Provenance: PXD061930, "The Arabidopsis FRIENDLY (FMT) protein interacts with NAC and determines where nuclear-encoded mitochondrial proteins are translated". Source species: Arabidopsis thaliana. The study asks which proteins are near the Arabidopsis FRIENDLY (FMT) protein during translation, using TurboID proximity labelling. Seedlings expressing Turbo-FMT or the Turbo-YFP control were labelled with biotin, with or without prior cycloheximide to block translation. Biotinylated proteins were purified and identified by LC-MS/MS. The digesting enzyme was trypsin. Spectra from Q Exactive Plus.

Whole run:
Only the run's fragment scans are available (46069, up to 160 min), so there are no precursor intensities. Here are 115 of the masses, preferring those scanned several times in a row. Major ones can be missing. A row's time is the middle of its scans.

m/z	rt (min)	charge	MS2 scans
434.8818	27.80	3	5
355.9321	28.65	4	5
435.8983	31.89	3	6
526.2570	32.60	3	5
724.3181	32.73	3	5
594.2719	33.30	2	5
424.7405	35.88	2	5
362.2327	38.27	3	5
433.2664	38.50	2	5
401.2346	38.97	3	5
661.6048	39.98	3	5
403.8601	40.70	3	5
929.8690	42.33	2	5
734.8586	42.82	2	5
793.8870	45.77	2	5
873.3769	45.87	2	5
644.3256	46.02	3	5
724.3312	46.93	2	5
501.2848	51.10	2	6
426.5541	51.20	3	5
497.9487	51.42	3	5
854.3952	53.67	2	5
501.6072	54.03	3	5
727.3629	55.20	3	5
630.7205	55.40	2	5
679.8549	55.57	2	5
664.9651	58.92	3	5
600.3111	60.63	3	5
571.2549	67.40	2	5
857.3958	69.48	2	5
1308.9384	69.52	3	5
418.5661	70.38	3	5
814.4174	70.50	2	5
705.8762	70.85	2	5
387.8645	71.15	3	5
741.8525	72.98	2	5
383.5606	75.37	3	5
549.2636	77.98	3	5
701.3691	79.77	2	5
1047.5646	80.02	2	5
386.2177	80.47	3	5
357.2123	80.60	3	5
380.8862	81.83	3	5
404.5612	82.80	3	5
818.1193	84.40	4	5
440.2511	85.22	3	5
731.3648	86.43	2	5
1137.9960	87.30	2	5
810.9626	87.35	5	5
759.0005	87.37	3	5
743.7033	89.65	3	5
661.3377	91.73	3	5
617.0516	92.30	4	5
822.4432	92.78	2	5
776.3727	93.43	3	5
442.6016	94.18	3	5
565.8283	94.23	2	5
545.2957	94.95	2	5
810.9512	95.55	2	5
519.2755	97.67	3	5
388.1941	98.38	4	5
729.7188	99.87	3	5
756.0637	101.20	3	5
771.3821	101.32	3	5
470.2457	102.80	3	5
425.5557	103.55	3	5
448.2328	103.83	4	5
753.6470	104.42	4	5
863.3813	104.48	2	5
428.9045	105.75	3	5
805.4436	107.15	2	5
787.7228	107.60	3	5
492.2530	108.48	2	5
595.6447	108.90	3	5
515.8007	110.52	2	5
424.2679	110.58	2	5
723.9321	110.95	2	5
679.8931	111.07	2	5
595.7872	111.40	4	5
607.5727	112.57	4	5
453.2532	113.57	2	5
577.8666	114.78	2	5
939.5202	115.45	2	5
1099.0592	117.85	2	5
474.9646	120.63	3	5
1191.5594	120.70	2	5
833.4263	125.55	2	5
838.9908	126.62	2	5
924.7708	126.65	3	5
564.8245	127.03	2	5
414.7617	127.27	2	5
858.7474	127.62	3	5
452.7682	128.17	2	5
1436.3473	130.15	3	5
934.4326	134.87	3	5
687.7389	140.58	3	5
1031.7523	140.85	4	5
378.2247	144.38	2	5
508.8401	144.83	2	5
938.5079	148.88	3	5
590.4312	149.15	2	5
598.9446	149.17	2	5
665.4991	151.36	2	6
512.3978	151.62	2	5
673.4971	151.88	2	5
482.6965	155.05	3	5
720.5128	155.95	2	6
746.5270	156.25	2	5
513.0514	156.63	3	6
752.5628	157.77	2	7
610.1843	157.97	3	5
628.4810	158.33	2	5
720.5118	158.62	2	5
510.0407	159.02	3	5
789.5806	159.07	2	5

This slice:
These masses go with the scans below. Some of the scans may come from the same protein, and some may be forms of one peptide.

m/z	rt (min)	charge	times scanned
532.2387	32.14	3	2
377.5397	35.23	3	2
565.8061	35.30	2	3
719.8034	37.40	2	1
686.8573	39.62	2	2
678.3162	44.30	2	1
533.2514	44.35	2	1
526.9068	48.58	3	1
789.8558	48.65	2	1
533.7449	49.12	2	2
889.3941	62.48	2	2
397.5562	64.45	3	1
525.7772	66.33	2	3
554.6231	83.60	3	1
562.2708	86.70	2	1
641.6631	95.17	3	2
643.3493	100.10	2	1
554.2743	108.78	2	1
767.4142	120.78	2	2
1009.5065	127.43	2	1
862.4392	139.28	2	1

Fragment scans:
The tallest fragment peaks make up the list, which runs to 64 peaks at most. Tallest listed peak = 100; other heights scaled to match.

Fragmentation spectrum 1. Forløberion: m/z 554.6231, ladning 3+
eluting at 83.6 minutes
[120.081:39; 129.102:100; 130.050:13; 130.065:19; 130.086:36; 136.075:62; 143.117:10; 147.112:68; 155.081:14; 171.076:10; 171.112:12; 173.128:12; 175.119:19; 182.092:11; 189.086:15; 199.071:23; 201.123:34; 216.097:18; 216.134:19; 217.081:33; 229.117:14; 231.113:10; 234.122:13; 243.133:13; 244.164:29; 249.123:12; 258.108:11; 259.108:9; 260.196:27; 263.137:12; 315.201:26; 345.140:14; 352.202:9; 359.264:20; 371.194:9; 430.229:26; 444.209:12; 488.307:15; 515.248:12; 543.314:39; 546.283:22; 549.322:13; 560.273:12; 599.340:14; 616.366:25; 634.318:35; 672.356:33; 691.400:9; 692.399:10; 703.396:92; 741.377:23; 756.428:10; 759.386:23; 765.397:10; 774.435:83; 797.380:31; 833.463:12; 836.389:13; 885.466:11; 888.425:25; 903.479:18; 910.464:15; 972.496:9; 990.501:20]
Call: SKVDLESEASQEVLK
Est. probability: 99%
Source protein: Protein PHOX4 (PHOX4, F4JTI1)
Matched peaks: y1-H2O 129.10, y6 703.40, y7 774.44, y1 147.11, b5 543.31, y1-NH3 130.09, int. DL-CO 201.12, int. ES 217.08, b6 672.36, y2 260.20, b3 315.20, b4 430.23, b8 888.43, y5 616.37, b7 759.39, b7-H2O 741.38, int. ES-H2O 199.07, y9 990.50, y3 359.26, b2 216.13, int. SQ 216.10, y8 903.48, y4 488.31, int. ES-CO 189.09, int. DL 229.12, int. SQE 345.14, y5-NH3 599.34, int. LE 243.13, int. SQEV 444.21, y10++ 560.27, y8-H2O 885.47, int. QE 258.11, y7-H2O 756.43, y9-H2O 972.50, y6++ 352.20, b7-H2O++ 371.19

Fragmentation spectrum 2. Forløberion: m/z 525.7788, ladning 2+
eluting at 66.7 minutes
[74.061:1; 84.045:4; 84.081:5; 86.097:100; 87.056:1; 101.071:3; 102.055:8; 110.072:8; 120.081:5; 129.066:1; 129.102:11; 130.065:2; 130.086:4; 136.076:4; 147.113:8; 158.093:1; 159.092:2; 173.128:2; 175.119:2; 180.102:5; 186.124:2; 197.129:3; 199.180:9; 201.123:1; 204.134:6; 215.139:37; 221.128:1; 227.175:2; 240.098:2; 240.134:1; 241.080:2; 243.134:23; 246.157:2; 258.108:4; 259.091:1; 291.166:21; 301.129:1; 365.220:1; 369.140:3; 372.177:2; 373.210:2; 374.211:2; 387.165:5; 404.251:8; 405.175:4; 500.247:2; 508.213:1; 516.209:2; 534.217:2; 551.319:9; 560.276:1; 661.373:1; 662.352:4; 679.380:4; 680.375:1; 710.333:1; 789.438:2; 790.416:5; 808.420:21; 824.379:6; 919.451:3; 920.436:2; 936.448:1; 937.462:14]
Call: LEEQFISGK
Est. probability: 99%
Source protein: Ubiquitin carboxyl-terminal hydrolase 8 (UBP8, Q9C585)
Matched peaks: imm L/I 86.10, a2 215.14, b2 243.13, y7 808.42, y3 291.17, y8 937.46, y1-H2O 129.10, y5 551.32, imm E 102.06, y4 404.25, y1 147.11, y2 204.13, y7-H2O 790.42, imm K-NH3 84.08, imm F 120.08, int. EQF-H2O 387.17, y6 679.38, y6-NH3 662.35, y1-NH3 130.09, int. EQF 405.18, int. EQ 258.11, imm E-H2O 84.05, imm Q 101.07, y8-H2O 919.45, int. EQ-H2O 240.10, int. EE-H2O 241.08, int. EEQF 534.22, y8-NH3 920.44, b3 372.18, y2-H2O 186.12, int. IS-CO 173.13, int. IS 201.12, int. EE 259.09, y6-H2O 661.37

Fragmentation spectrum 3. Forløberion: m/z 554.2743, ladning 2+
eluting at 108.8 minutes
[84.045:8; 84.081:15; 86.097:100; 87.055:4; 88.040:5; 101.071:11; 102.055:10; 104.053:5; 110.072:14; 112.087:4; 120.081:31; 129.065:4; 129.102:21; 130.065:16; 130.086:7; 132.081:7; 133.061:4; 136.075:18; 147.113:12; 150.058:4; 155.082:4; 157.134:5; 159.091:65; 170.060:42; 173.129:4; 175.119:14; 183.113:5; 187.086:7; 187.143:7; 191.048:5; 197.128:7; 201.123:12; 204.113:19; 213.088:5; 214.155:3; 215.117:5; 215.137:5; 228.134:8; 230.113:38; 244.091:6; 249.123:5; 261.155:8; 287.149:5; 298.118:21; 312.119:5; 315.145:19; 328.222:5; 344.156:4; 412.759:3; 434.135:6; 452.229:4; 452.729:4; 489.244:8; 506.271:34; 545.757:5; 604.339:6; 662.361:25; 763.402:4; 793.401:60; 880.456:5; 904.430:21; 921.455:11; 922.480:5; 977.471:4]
Call: WQMGVPSFR
Est. probability: 99%
Source protein: Protein PHOX4 (PHOX4, F4JTI1)
Matched peaks: imm W 159.09, y7 793.40, y4 506.27, imm F 120.08, y6 662.36, b2-NH3 298.12, y8-NH3 904.43, b2 315.15, y1 175.12, y8 921.46, imm Q 101.07, y4-NH3 489.24, imm Q-NH3 84.05, a2 287.15, imm M 104.05, p-NH3++ 545.76, y8-H2O++ isotope 452.73, y8-H2O++ 452.23, imm R-NH3 112.09

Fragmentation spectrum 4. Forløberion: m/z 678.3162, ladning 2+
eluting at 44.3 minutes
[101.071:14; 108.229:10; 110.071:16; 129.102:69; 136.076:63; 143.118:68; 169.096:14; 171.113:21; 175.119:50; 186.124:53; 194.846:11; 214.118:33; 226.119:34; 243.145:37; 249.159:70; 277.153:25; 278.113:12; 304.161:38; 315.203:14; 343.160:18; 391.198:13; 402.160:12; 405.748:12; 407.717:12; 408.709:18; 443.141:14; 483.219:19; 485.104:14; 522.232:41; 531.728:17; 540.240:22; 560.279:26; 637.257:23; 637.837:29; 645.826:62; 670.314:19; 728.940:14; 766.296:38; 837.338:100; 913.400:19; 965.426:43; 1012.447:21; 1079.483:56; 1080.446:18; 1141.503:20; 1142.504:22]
Call: LYNKAEDSMER
Est. probability: 99%
Source protein: Protein PHOX4 (PHOX4, F4JTI1)
Matched peaks: y7 837.34, a2 249.16, imm Y 136.08, y9 1079.48, y1 175.12, y8 965.43, y4 522.23, y6 766.30, y2 304.16, int. NK 243.15, b2 277.15, y5 637.26, y9++ 540.24, y8++ 483.22, y9-NH3++ 531.73, b3 391.20, int. YN 278.11

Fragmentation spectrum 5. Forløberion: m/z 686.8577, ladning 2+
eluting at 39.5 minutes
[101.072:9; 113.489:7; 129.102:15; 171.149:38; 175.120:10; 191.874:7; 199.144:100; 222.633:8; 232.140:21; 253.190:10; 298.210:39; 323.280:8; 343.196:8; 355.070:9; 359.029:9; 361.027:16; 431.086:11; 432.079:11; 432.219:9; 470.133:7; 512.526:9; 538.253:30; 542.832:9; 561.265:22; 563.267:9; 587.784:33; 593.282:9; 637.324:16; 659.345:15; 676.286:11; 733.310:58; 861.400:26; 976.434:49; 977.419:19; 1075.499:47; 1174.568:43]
Call: VVVVDKGDEAEGR
Est. probability: 99%
Source protein: Protein PHOX4 (PHOX4, F4JTI1)
Matched peaks: b2 199.14, y7 733.31, y9 976.43, y10 1075.50, y11 1174.57, b3 298.21, a2 171.15, y11++ 587.78, y10++ 538.25, y8 861.40, y5 561.27, y2 232.14, y12++ 637.32, y6 676.29, y1 175.12, y4 432.22, int. VDK 343.20

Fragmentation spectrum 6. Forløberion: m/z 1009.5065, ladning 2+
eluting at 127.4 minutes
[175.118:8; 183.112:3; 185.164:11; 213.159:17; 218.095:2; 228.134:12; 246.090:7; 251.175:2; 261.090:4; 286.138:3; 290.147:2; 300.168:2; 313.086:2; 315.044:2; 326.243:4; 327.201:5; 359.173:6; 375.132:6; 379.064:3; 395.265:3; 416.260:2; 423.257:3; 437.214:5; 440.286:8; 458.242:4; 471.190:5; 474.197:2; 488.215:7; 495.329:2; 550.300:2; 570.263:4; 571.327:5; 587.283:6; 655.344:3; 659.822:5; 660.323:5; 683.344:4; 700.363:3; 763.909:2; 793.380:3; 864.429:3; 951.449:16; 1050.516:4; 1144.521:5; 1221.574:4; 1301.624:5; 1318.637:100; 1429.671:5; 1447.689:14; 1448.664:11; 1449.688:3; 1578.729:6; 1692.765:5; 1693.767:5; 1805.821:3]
Call: IVLNMEPGNVSANEIFDR
Est. probability: 99%
Source protein: Protein PHOX4 (PHOX4, F4JTI1)
Matched peaks: y12 1318.64, b2 213.16, y8 951.45, y13 1447.69, int. LN 228.13, a2 185.16, b4 440.29, y1 175.12, int. LNME 488.22, int. NM 246.09, y14 1578.73, int. NME 375.13, int. LNM 359.17, y3 437.21, y15 isotope 1693.77, b5 571.33, y12++ isotope 660.32, y12-NH3 1301.62, int. VLN 327.20, y13-H2O 1429.67, y15 1692.77, y12++ 659.82, b6-NH3 683.34, int. VLNM 458.24, y11 1221.57, int. ME 261.09, y9 1050.52, b3 326.24, b4-NH3 423.26, y16 1805.82, b6 700.36, y7 864.43, y6 793.38, int. NM-CO 218.10, y4 550.30, y2 290.15

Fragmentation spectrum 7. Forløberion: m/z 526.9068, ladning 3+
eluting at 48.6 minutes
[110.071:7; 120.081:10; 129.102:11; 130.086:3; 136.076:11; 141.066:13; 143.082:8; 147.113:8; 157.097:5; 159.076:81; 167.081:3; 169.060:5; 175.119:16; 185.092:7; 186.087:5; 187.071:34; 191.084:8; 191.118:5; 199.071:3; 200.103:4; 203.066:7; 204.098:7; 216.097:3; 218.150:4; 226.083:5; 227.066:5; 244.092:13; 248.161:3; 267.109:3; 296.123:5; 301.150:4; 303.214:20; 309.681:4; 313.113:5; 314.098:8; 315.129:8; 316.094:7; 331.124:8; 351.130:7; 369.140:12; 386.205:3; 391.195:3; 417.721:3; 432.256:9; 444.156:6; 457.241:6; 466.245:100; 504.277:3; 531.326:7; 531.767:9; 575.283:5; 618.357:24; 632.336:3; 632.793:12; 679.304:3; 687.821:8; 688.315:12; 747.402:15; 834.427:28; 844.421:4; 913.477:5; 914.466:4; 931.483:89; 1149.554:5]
Call: DAQDSMPSESVEKR
Est. probability: 99%
Source protein: Ubiquitin carboxyl-terminal hydrolase 8 (UBP8, Q9C585)
Matched peaks: y8++ 466.25, y8 931.48, a2 159.08, b2 187.07, y7 834.43, y5 618.36, y2 303.21, y1 175.12, y6 747.40, int. QD 244.09, y12-NH3++ 688.32, y11++ 632.79, y9++ 531.77, y3 432.26, b3 315.13, y12-H2O++ 687.82, int. QDS 331.12, y4 531.33, int. PS 185.09, int. DS 203.07, y8-H2O++ 457.24, int. QDS-H2O 313.11, y10++ 575.28, y10 1149.55, b2-H2O 169.06, int. PS-CO 157.10, y8-H2O 913.48, int. AQ 200.10, y5++ 309.68, y8-NH3 914.47, y7++ 417.72, int. QD-CO 216.10, int. PS-H2O 167.08

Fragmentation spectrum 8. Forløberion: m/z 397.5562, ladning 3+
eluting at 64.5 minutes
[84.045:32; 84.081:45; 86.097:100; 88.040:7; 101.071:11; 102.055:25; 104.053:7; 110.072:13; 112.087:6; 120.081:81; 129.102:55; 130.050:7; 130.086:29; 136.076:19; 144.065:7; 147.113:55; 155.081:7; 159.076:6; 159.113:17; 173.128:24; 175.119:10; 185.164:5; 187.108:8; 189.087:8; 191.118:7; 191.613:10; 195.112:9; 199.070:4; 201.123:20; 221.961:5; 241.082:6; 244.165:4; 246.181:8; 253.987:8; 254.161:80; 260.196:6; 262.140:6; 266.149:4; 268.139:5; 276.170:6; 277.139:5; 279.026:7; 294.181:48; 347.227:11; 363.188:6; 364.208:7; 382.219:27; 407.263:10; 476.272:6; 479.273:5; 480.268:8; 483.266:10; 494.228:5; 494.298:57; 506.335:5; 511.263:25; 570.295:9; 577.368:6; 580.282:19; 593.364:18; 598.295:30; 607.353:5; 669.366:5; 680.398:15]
Call: RPQESVSLFK
Est. probability: 99%
Source protein: Ubiquitin carboxyl-terminal hydrolase 8 (UBP8, Q9C585)
Matched peaks: imm L/I 86.10, imm F 120.08, b2 254.16, y4 494.30, y1-H2O 129.10, y1 147.11, y2 294.18, imm K-NH3 84.08, imm E-H2O 84.05, b5 598.30, y1-NH3 130.09, b3 382.22, imm E 102.06, b4 511.26, int. SL-CO 173.13, int. SL 201.12, b5-H2O 580.28, y5 593.36, int. SV-CO 159.11, y6 680.40, imm Q 101.07, y3 407.26, a4 483.27, b3++ 191.61, a5 570.30, int. SV 187.11, b3-H2O 364.21, imm R-NH3 112.09, y2-H2O 276.17

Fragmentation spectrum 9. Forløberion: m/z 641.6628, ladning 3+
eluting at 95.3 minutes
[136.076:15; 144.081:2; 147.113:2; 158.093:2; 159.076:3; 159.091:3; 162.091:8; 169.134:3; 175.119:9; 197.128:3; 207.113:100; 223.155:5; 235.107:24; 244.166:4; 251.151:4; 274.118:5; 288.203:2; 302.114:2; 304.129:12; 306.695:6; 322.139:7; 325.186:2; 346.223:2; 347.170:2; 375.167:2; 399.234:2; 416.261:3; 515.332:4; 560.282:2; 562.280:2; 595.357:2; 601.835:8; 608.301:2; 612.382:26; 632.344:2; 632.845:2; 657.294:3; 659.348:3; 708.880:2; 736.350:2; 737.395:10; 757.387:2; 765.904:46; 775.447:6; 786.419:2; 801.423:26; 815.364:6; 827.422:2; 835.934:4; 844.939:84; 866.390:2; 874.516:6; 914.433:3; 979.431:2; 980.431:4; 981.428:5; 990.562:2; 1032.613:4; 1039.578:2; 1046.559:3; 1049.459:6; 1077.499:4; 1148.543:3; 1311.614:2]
Call: SFSAGGVDRGDVYPVQLR
Est. probability: 99%
Source protein: Ubiquitin carboxyl-terminal hydrolase 8 (UBP8, Q9C585)
Matched peaks: a2 207.11, y16++ 844.94, y14++ 765.90, y5 612.38, y15++ 801.42, b2 235.11, imm Y 136.08, b3-H2O 304.13, y13++ 737.40, y1 175.12, y10++ 601.84, b3 322.14, y7 874.52, y6 775.45, b11 1049.46, y5++ 306.70, y4 515.33, y16-H2O++ 835.93, y9 1046.56, int. PV 197.13, b12 1148.54, int. SA 159.08, y3 416.26, int. PV-CO 169.13, y11++ 659.35, int. PVQ 325.19, b4-H2O 375.17, y5-NH3 595.36, y12++ 708.88, y2 288.20, y3-NH3 399.23, y14-NH3++ 757.39, y1-NH3 158.09

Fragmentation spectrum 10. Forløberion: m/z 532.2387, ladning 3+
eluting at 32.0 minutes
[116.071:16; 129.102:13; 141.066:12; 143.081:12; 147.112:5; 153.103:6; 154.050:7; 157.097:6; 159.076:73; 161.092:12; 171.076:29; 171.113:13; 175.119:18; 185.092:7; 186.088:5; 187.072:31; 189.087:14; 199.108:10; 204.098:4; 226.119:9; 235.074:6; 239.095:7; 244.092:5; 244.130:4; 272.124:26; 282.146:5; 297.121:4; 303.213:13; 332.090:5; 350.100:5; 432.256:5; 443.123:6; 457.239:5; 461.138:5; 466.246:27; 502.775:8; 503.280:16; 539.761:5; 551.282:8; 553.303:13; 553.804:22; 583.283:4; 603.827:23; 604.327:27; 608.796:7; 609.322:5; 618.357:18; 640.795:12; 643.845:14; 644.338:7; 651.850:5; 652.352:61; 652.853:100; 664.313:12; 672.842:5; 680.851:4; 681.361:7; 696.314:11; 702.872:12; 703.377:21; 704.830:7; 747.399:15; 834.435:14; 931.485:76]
Relative to scan 7, the neutral mass is about 16.00 Da heavier. The peaks in common include that scan's y1, y2, y3, y5, y6, y7, y8 and y8++. Moved by the same mass, divided by the ion's charge: scan 7's y9++ to 539.76, y10++ to 583.28, y11++ to 640.80.
Call: DAQDSM(ox)PSESVEKR
Est. probability: 99%
Source protein: Ubiquitin carboxyl-terminal hydrolase 8 (UBP8, Q9C585)
Matched peaks: y8 931.49, a2 159.08, b2 187.07, y8++ 466.25, y5 618.36, y1 175.12, y6 747.40, y7 834.44, y2 303.21, y11++ 640.80, y12-NH3++ 696.31, y10-CH4SO++ 551.28, y12++ 704.83, y11-CH4SO++ 608.80, int. DSM(ox)-H2O 332.09, y9++ 539.76, y8-H2O++ 457.24, y3 432.26, int. DSM(ox) 350.10, b3-H2O 297.12, y10++ 583.28

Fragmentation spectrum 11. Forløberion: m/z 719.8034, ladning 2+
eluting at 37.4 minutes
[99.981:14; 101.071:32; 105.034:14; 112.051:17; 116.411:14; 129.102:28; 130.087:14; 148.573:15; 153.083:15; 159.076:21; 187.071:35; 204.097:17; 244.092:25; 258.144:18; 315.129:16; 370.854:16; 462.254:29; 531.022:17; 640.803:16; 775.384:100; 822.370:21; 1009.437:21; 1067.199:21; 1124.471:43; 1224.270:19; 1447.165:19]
Relative to scan 10, the neutral mass is about 156.10 Da lighter. Recurring here: that scan's b2. Moved by the same mass: scan 10's y5 to 462.25 (y4 here), y8 to 775.38 (y7 here).
Call: DAQDSM(ox)PSESVEK
Est. probability: 90%
Source protein: Ubiquitin carboxyl-terminal hydrolase 8 (UBP8, Q9C585)
Matched peaks: y7 775.38, y10 1124.47, b2 187.07, imm Q 101.07, y4 462.25, y1-H2O 129.10, int. QD 244.09, y9 1009.44, a2 159.08, y2-H2O 258.14, b3 315.13, y1-NH3 130.09

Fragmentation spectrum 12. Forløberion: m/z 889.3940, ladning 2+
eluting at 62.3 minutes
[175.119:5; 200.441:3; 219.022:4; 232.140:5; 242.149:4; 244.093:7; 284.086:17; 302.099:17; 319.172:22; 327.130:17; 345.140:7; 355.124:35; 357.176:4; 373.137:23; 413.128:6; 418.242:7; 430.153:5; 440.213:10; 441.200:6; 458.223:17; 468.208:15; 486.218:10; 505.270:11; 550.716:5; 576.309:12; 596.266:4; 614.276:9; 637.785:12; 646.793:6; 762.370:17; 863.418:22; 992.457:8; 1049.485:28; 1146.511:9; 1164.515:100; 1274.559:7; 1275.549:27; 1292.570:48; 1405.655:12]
Call: EGDALQN(deam)GETGEASVSGR
Est. probability: 99%
Source protein: Ubiquitin carboxyl-terminal hydrolase 8 (UBP8, Q9C585)
Matched peaks: y12 1164.52, y13 1292.57, b4-H2O 355.12, y11 1049.49, y13-NH3 1275.55, b4 373.14, y9 863.42, y3 319.17, a5 458.22, y8 762.37, b3 302.10, b3-H2O 284.09, b5-H2O 468.21, y6 576.31, y14 1405.66, y13-H2O++ 637.79, y5 505.27, b5 486.22, y12-H2O 1146.51, b6 614.28, y10 992.46, a4 345.14, y4 418.24, y13-H2O 1274.56, int. QN(deam) 244.09, y13++ 646.79, y2 232.14, int. QN(deam)GE 430.15, y1 175.12, int. LQ 242.15, b6-H2O 596.27, int. LQN(deam) 357.18

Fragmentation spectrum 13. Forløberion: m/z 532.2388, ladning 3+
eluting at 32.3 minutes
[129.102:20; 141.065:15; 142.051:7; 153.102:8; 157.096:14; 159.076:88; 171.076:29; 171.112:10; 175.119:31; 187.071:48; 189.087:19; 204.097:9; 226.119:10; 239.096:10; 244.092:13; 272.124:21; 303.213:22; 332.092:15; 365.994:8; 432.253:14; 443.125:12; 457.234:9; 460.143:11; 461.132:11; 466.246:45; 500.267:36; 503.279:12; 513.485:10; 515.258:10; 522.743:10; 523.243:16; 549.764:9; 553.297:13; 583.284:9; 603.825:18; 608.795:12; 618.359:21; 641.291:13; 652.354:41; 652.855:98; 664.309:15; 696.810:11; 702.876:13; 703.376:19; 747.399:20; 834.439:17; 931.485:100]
The same precursor as scan 10 and at about the same time. The peaks in common include that scan's y2, y3, y5, y6, y7, y8, y8++ and y10++.
Call: DAQDSM(ox)PSESVEKR
Est. probability: 99%
Source protein: Ubiquitin carboxyl-terminal hydrolase 8 (UBP8, Q9C585)
Matched peaks: y8 931.49, a2 159.08, b2 187.07, y8++ 466.25, y1 175.12, y2 303.21, y5 618.36, y6 747.40, y7 834.44, y3 432.25, int. QD 244.09, y10++ 583.28

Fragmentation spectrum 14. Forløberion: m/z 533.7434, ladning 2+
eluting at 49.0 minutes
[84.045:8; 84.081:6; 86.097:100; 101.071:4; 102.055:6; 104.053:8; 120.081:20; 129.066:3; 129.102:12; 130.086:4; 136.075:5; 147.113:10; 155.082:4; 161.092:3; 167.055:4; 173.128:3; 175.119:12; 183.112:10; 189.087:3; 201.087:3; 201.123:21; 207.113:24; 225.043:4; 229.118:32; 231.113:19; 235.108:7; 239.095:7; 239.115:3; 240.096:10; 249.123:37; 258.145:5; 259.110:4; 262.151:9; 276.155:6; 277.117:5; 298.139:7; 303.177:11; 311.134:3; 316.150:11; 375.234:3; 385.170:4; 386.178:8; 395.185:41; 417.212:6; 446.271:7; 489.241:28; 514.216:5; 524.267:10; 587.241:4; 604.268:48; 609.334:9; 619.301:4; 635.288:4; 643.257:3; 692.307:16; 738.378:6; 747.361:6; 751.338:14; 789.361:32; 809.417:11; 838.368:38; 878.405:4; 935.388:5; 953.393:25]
Call: IDSFN(deam)GEQR
Est. probability: 99%
Source protein: Ubiquitin carboxyl-terminal hydrolase 8 (UBP8, Q9C585)
Matched peaks: imm L/I 86.10, y5 604.27, y7 838.37, b2 229.12, y4 489.24, y8 953.39, int. SF-CO 207.11, a2 201.12, imm F 120.08, y6 751.34, y1 175.12, y2 303.18, b3 316.15, imm E-H2O 84.05, int. SF 235.11, b3-H2O 298.14, imm E 102.06, y8-H2O 935.39, imm Q 101.07, y5-NH3 587.24

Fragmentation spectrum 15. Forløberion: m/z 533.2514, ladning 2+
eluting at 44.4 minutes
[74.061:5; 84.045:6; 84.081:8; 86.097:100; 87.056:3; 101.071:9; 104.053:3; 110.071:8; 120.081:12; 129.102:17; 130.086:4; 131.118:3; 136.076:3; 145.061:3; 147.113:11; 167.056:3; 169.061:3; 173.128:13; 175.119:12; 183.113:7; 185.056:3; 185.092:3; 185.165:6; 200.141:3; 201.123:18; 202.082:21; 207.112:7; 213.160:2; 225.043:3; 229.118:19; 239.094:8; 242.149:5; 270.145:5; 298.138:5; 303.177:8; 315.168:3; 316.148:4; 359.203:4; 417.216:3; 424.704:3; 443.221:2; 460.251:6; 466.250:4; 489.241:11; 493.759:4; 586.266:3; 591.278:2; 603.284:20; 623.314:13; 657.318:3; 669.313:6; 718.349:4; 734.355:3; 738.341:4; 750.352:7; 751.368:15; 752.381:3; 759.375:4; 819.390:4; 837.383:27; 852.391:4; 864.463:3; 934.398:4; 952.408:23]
Against scan 14, this peptide measures about 0.98 Da lighter. The peaks in common include that scan's b2, b3, y1, y2 and y4. Shifted by that mass: that scan's y5 to 603.28, y6 to 750.35, y7 to 837.38, y8 to 952.41.
Call: IDSFNGEQR
Est. probability: 99%
Source protein: Ubiquitin carboxyl-terminal hydrolase 8 (UBP8, Q9C585)
Matched peaks: imm L/I 86.10, y7 837.38, y8 952.41, y5 603.28, b2 229.12, a2 201.12, imm F 120.08, y1 175.12, y4 489.24, imm Q 101.07, y2 303.18, y6 750.35, imm E-H2O 84.05, b3-H2O 298.14, y8-H2O 934.40, b3 316.15, imm N 87.06

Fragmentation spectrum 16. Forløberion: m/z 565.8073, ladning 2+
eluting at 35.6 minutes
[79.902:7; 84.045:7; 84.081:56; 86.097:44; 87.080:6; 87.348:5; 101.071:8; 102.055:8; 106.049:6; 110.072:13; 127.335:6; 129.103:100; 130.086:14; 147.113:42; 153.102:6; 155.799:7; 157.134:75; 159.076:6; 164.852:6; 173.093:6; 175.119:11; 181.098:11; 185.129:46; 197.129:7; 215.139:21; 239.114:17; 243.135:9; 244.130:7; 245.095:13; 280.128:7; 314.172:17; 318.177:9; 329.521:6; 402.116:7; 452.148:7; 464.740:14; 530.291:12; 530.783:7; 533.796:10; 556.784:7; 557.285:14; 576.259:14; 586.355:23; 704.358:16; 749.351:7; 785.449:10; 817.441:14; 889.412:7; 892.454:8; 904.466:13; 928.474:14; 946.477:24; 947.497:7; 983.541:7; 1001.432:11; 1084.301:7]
Call: ALELKEEGNK
Est. probability: 99%
Source protein: Protein PHOX4 (PHOX4, F4JTI1) (or a close relative)
Matched peaks: y1-H2O 129.10, a2 157.13, imm K-NH3 84.08, b2 185.13, imm L/I 86.10, y1 147.11, y8 946.48, int. LE-CO 215.14, b3 314.17, y6 704.36, y7 817.44, y1-NH3 130.09, y5 576.26, y8-H2O 928.47, y8-H2O++ 464.74, y9++ 530.29, int. LE 243.14, y3 318.18, imm E 102.06, imm E-H2O 84.05, y2-NH3 244.13

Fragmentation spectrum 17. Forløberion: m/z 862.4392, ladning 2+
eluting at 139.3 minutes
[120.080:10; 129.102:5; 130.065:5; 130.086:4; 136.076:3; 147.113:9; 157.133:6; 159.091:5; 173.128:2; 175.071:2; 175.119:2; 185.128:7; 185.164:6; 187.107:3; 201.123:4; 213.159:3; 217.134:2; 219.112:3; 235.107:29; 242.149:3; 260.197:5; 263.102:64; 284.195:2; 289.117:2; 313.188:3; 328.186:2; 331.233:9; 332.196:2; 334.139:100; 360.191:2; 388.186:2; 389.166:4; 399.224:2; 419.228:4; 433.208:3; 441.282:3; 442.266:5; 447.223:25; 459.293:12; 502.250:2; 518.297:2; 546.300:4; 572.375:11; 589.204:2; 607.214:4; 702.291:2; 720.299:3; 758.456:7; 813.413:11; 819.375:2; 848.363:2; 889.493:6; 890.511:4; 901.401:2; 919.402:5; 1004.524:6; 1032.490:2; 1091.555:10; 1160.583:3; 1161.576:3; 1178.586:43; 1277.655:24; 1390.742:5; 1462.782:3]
Call: DFALVSSDMWLQALK
Est. probability: 99%
Source protein: Ubiquitin carboxyl-terminal hydrolase 8 (UBP8, Q9C585)
Matched peaks: b3 334.14, b2 263.10, y10 1178.59, a2 235.11, b4 447.22, y11 1277.66, y4 459.29, y5 572.38, y9 1091.56, imm F 120.08, y1 147.11, y3 331.23, int. AL 185.13, y6 758.46, y8 1004.52, y7 889.49, int. AL-CO 157.13, int. LV-CO 185.16, y12 1390.74, y4-NH3 442.27, y1-H2O 129.10, y2 260.20, imm W 159.09, int. VSSD 389.17, a4 419.23, y1-NH3 130.09, int. LQA 313.19, y4-H2O 441.28, int. LV 213.16, int. FA 219.11, y10-H2O 1160.58, int. LQ 242.15, int. VS 187.11, int. ALV 284.20, int. SS 175.07, int. FAL 332.20

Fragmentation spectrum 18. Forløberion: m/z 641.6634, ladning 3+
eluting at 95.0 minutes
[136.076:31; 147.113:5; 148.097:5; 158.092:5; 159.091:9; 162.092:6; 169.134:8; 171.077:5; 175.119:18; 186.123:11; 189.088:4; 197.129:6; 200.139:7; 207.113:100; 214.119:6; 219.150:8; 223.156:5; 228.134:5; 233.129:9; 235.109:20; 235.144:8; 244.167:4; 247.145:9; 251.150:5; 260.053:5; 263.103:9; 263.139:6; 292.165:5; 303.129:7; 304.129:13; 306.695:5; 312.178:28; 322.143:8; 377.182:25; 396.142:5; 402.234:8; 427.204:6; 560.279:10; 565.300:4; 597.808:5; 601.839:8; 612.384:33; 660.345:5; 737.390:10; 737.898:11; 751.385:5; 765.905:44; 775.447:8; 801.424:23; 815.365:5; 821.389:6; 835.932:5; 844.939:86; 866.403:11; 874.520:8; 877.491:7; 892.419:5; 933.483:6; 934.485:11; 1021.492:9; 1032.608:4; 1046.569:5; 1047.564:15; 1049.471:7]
The same precursor as scan 9 and at about the same time. The peaks in common include that scan's y6, y7, y9, y10++, y13++, y14++, y15++ and y16++.
Call: SFSAGGVDRGDVYPVQLR
Est. probability: 99%
Source protein: Ubiquitin carboxyl-terminal hydrolase 8 (UBP8, Q9C585)
Matched peaks: a2 207.11, y16++ 844.94, y14++ 765.91, y5 612.38, imm Y 136.08, y15++ 801.42, b2 235.11, y1 175.12, b3-H2O 304.13, y13++ isotope 737.90, y13++ 737.39, y6 775.45, int. VY-CO 235.14, y10++ 601.84, y7 874.52, int. PV-CO 169.13, b3 322.14, b11 1049.47, int. VQ-CO 200.14, int. GGV 214.12, int. VY 263.14, int. PV 197.13, int. VQ 228.13, y16-H2O++ 835.93, y5++ 306.70, y9 1046.57, y1-NH3 158.09

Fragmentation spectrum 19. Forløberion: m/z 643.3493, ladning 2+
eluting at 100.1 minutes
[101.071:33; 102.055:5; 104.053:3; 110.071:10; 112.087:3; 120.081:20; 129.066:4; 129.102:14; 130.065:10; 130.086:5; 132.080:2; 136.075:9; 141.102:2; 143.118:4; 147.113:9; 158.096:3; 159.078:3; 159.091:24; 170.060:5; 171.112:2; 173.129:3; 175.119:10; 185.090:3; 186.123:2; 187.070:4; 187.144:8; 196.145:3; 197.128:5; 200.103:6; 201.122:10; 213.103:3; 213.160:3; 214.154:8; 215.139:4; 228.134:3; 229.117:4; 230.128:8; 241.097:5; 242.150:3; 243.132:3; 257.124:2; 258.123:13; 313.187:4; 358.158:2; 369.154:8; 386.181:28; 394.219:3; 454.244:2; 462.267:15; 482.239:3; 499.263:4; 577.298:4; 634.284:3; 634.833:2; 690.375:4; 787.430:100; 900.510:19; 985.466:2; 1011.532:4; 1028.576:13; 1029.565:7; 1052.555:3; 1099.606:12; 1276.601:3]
Call: WAQLPLDSTVR
Est. probability: 99%
Source protein: Protein PHOX4 (PHOX4, F4JTI1)
Matched peaks: y7 787.43, imm Q 101.07, b3 386.18, imm W 159.09, y8 900.51, y4 462.27, b2 258.12, y9 1028.58, y10 1099.61, int. TV 201.12, y1 175.12, b3-NH3 369.15, a2 230.13, int. QL-CO 214.15, int. AQ 200.10, b4 499.26, int. AQL 313.19, y6 690.38, y5 577.30, y9-NH3 1011.53, int. LD 229.12, int. TV-CO 173.13, b4-NH3 482.24, int. QL 242.15, y7++ 394.22, imm R-NH3 112.09, p-NH3++ 634.83

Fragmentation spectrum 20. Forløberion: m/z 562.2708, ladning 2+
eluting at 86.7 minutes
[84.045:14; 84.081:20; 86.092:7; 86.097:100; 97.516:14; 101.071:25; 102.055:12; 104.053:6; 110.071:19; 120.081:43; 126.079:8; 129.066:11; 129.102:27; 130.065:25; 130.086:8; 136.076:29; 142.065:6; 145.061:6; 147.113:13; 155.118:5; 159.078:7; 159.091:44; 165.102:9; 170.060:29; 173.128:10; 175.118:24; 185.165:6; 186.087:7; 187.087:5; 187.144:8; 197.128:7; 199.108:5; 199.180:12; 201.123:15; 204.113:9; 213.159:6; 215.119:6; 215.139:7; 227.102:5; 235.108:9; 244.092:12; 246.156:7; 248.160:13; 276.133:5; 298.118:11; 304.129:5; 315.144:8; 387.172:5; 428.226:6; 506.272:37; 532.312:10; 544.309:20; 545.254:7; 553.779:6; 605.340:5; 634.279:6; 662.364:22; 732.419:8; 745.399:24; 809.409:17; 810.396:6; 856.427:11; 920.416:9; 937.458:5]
Against scan 3, this peptide measures about 15.99 Da heavier. The peaks in common include that scan's b2, y1, y4 and y6. Shifted by that mass: scan 3's y7 to 809.41, y8 to 937.46.
Call: WQM(ox)GVPSFR
Est. probability: 99%
Source protein: Protein PHOX4 (PHOX4, F4JTI1)
Matched peaks: imm W 159.09, imm F 120.08, y4 506.27, imm Q 101.07, y7-CH4SO 745.40, y1 175.12, y6 662.36, y7 809.41, imm Q-NH3 84.05, b2-NH3 298.12, b2 315.14, imm M 104.05, y5 605.34, y8 937.46

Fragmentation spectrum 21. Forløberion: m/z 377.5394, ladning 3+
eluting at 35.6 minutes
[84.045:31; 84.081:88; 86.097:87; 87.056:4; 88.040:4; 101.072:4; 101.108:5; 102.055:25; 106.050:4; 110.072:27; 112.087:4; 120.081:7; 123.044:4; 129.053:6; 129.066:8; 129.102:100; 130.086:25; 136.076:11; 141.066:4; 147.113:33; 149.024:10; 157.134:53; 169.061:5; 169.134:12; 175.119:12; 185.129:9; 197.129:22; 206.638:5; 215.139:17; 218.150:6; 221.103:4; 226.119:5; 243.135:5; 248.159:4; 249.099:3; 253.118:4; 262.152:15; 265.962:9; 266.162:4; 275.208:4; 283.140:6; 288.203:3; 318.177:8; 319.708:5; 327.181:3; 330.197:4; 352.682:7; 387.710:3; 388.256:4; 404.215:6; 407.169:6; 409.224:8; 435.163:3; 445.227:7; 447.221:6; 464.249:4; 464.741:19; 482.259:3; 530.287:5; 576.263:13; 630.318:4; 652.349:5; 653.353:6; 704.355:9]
The same neutral mass as scan 16, at another charge and at about the same time. Shared peaks include that scan's b2, y1, y3, y5, y6 and y9++.
Call: ALELKEEGNK
Est. probability: 99%
Source protein: Protein PHOX4 (PHOX4, F4JTI1) (or a close relative)
Matched peaks: y1-H2O 129.10, imm K-NH3 84.08, imm L/I 86.10, a2 157.13, y1 147.11, imm E-H2O 84.05, y1-NH3 130.09, imm E 102.06, y8-H2O++ 464.74, y5 576.26, y6 704.36, b2 185.13, y7++ 409.22, y3 318.18, y6++ 352.68, y4 447.22, imm K 101.11, y9++ 530.29, imm N 87.06

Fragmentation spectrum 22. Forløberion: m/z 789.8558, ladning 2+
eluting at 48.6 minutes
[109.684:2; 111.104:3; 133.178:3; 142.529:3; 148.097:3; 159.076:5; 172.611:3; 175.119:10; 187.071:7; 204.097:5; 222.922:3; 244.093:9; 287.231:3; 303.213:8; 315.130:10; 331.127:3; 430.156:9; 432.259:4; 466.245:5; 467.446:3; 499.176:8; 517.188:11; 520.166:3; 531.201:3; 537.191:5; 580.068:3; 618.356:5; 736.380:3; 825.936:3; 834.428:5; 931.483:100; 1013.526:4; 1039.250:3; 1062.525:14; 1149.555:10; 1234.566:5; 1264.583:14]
The same neutral mass as scan 7, in a different charge state and at about the same time. Shared peaks include scan 7's y1, y2, y3, y5, y7, y8, y8++ and y10.
Call: DAQDSMPSESVEKR
Est. probability: 99%
Source protein: Ubiquitin carboxyl-terminal hydrolase 8 (UBP8, Q9C585)
Matched peaks: y8 931.48, y9 1062.53, y11 1264.58, b5 517.19, y1 175.12, b3 315.13, y10 1149.56, b4 430.16, int. QD 244.09, y2 303.21, b5-H2O 499.18, b2 187.07, y7 834.43, y5 618.36, a2 159.08, y8++ 466.25, y3 432.26, int. QDS 331.13

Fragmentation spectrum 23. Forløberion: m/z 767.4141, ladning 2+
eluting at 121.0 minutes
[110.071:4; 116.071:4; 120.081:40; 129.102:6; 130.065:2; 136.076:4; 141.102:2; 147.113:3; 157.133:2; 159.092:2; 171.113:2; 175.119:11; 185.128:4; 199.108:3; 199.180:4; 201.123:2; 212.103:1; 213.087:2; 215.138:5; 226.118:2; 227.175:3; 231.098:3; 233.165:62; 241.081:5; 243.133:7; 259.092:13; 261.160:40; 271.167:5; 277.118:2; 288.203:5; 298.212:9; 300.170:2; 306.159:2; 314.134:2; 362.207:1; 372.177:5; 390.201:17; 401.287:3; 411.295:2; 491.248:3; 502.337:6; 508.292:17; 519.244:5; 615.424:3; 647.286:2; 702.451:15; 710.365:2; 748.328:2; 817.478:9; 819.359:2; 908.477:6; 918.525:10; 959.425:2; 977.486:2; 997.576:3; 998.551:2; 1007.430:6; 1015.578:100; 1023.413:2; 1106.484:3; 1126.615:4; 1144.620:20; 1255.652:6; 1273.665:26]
Call: FLEEPTDSLTLIR
Est. probability: 99%
Source protein: Ubiquitin carboxyl-terminal hydrolase 8 (UBP8, Q9C585)
Matched peaks: y9 1015.58, a2 233.17, b2 261.16, imm F 120.08, y11 1273.67, y10 1144.62, b3 390.20, y9++ 508.29, y6 702.45, int. EE 259.09, y1 175.12, y8 918.53, y7 817.48, int. LE 243.13, y4 502.34, y11-H2O 1255.65, int. EE-H2O 241.08, b4 519.24, int. LEE 372.18, y2 288.20, int. LT 215.14, y10-H2O 1126.62, int. LI-CO 199.18, y5 615.42, int. EE-CO 231.10, y9-H2O 997.58, y3 401.29, int. PT 199.11, a4 491.25, int. LI 227.18, int. PT-CO 171.11, int. PTD 314.13, int. SL 201.12, y9-NH3 998.55, a3 362.21

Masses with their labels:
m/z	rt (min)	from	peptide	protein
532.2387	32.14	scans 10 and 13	DAQDSM(ox)PSESVEKR	UBP8
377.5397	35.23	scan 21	ALELKEEGNK	PHOX4 (or a close relative)
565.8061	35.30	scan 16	ALELKEEGNK	PHOX4 (or a close relative)
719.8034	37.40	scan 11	DAQDSM(ox)PSESVEK	UBP8
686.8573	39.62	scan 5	VVVVDKGDEAEGR	PHOX4
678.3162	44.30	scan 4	LYNKAEDSMER	PHOX4
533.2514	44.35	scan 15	IDSFNGEQR	UBP8
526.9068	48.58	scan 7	DAQDSMPSESVEKR	UBP8
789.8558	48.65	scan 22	DAQDSMPSESVEKR	UBP8
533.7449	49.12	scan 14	IDSFN(deam)GEQR	UBP8
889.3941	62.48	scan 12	EGDALQN(deam)GETGEASVSGR	UBP8
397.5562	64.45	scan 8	RPQESVSLFK	UBP8
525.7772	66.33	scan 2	LEEQFISGK	UBP8
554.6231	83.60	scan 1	SKVDLESEASQEVLK	PHOX4
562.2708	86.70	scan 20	WQM(ox)GVPSFR	PHOX4
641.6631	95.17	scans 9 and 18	SFSAGGVDRGDVYPVQLR	UBP8
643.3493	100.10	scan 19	WAQLPLDSTVR	PHOX4
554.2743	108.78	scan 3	WQMGVPSFR	PHOX4
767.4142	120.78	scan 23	FLEEPTDSLTLIR	UBP8
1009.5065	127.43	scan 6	IVLNMEPGNVSANEIFDR	PHOX4
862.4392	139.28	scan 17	DFALVSSDMWLQALK	UBP8

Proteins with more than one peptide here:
- Scans 1, 3, 4, 5, 6, 16, 19, 20 and 21: 7 peptides of Protein PHOX4 (PHOX4, F4JTI1). These scans cover residues 51-60, 150-167, 226-238, 330-340, 590-615 and 750-758 of its 782 residues. 1 of the peptides could also come from a close relative.
- Scans 2, 7, 8, 9, 10, 11, 12, 13, 14, 15, 17, 18, 22 and 23: 9 peptides of Ubiquitin carboxyl-terminal hydrolase 8 (UBP8, Q9C585). These scans cover residues 17-25, 36-49, 83-115, 129-146, 523-535, 562-570 and 717-726 of its 871 residues.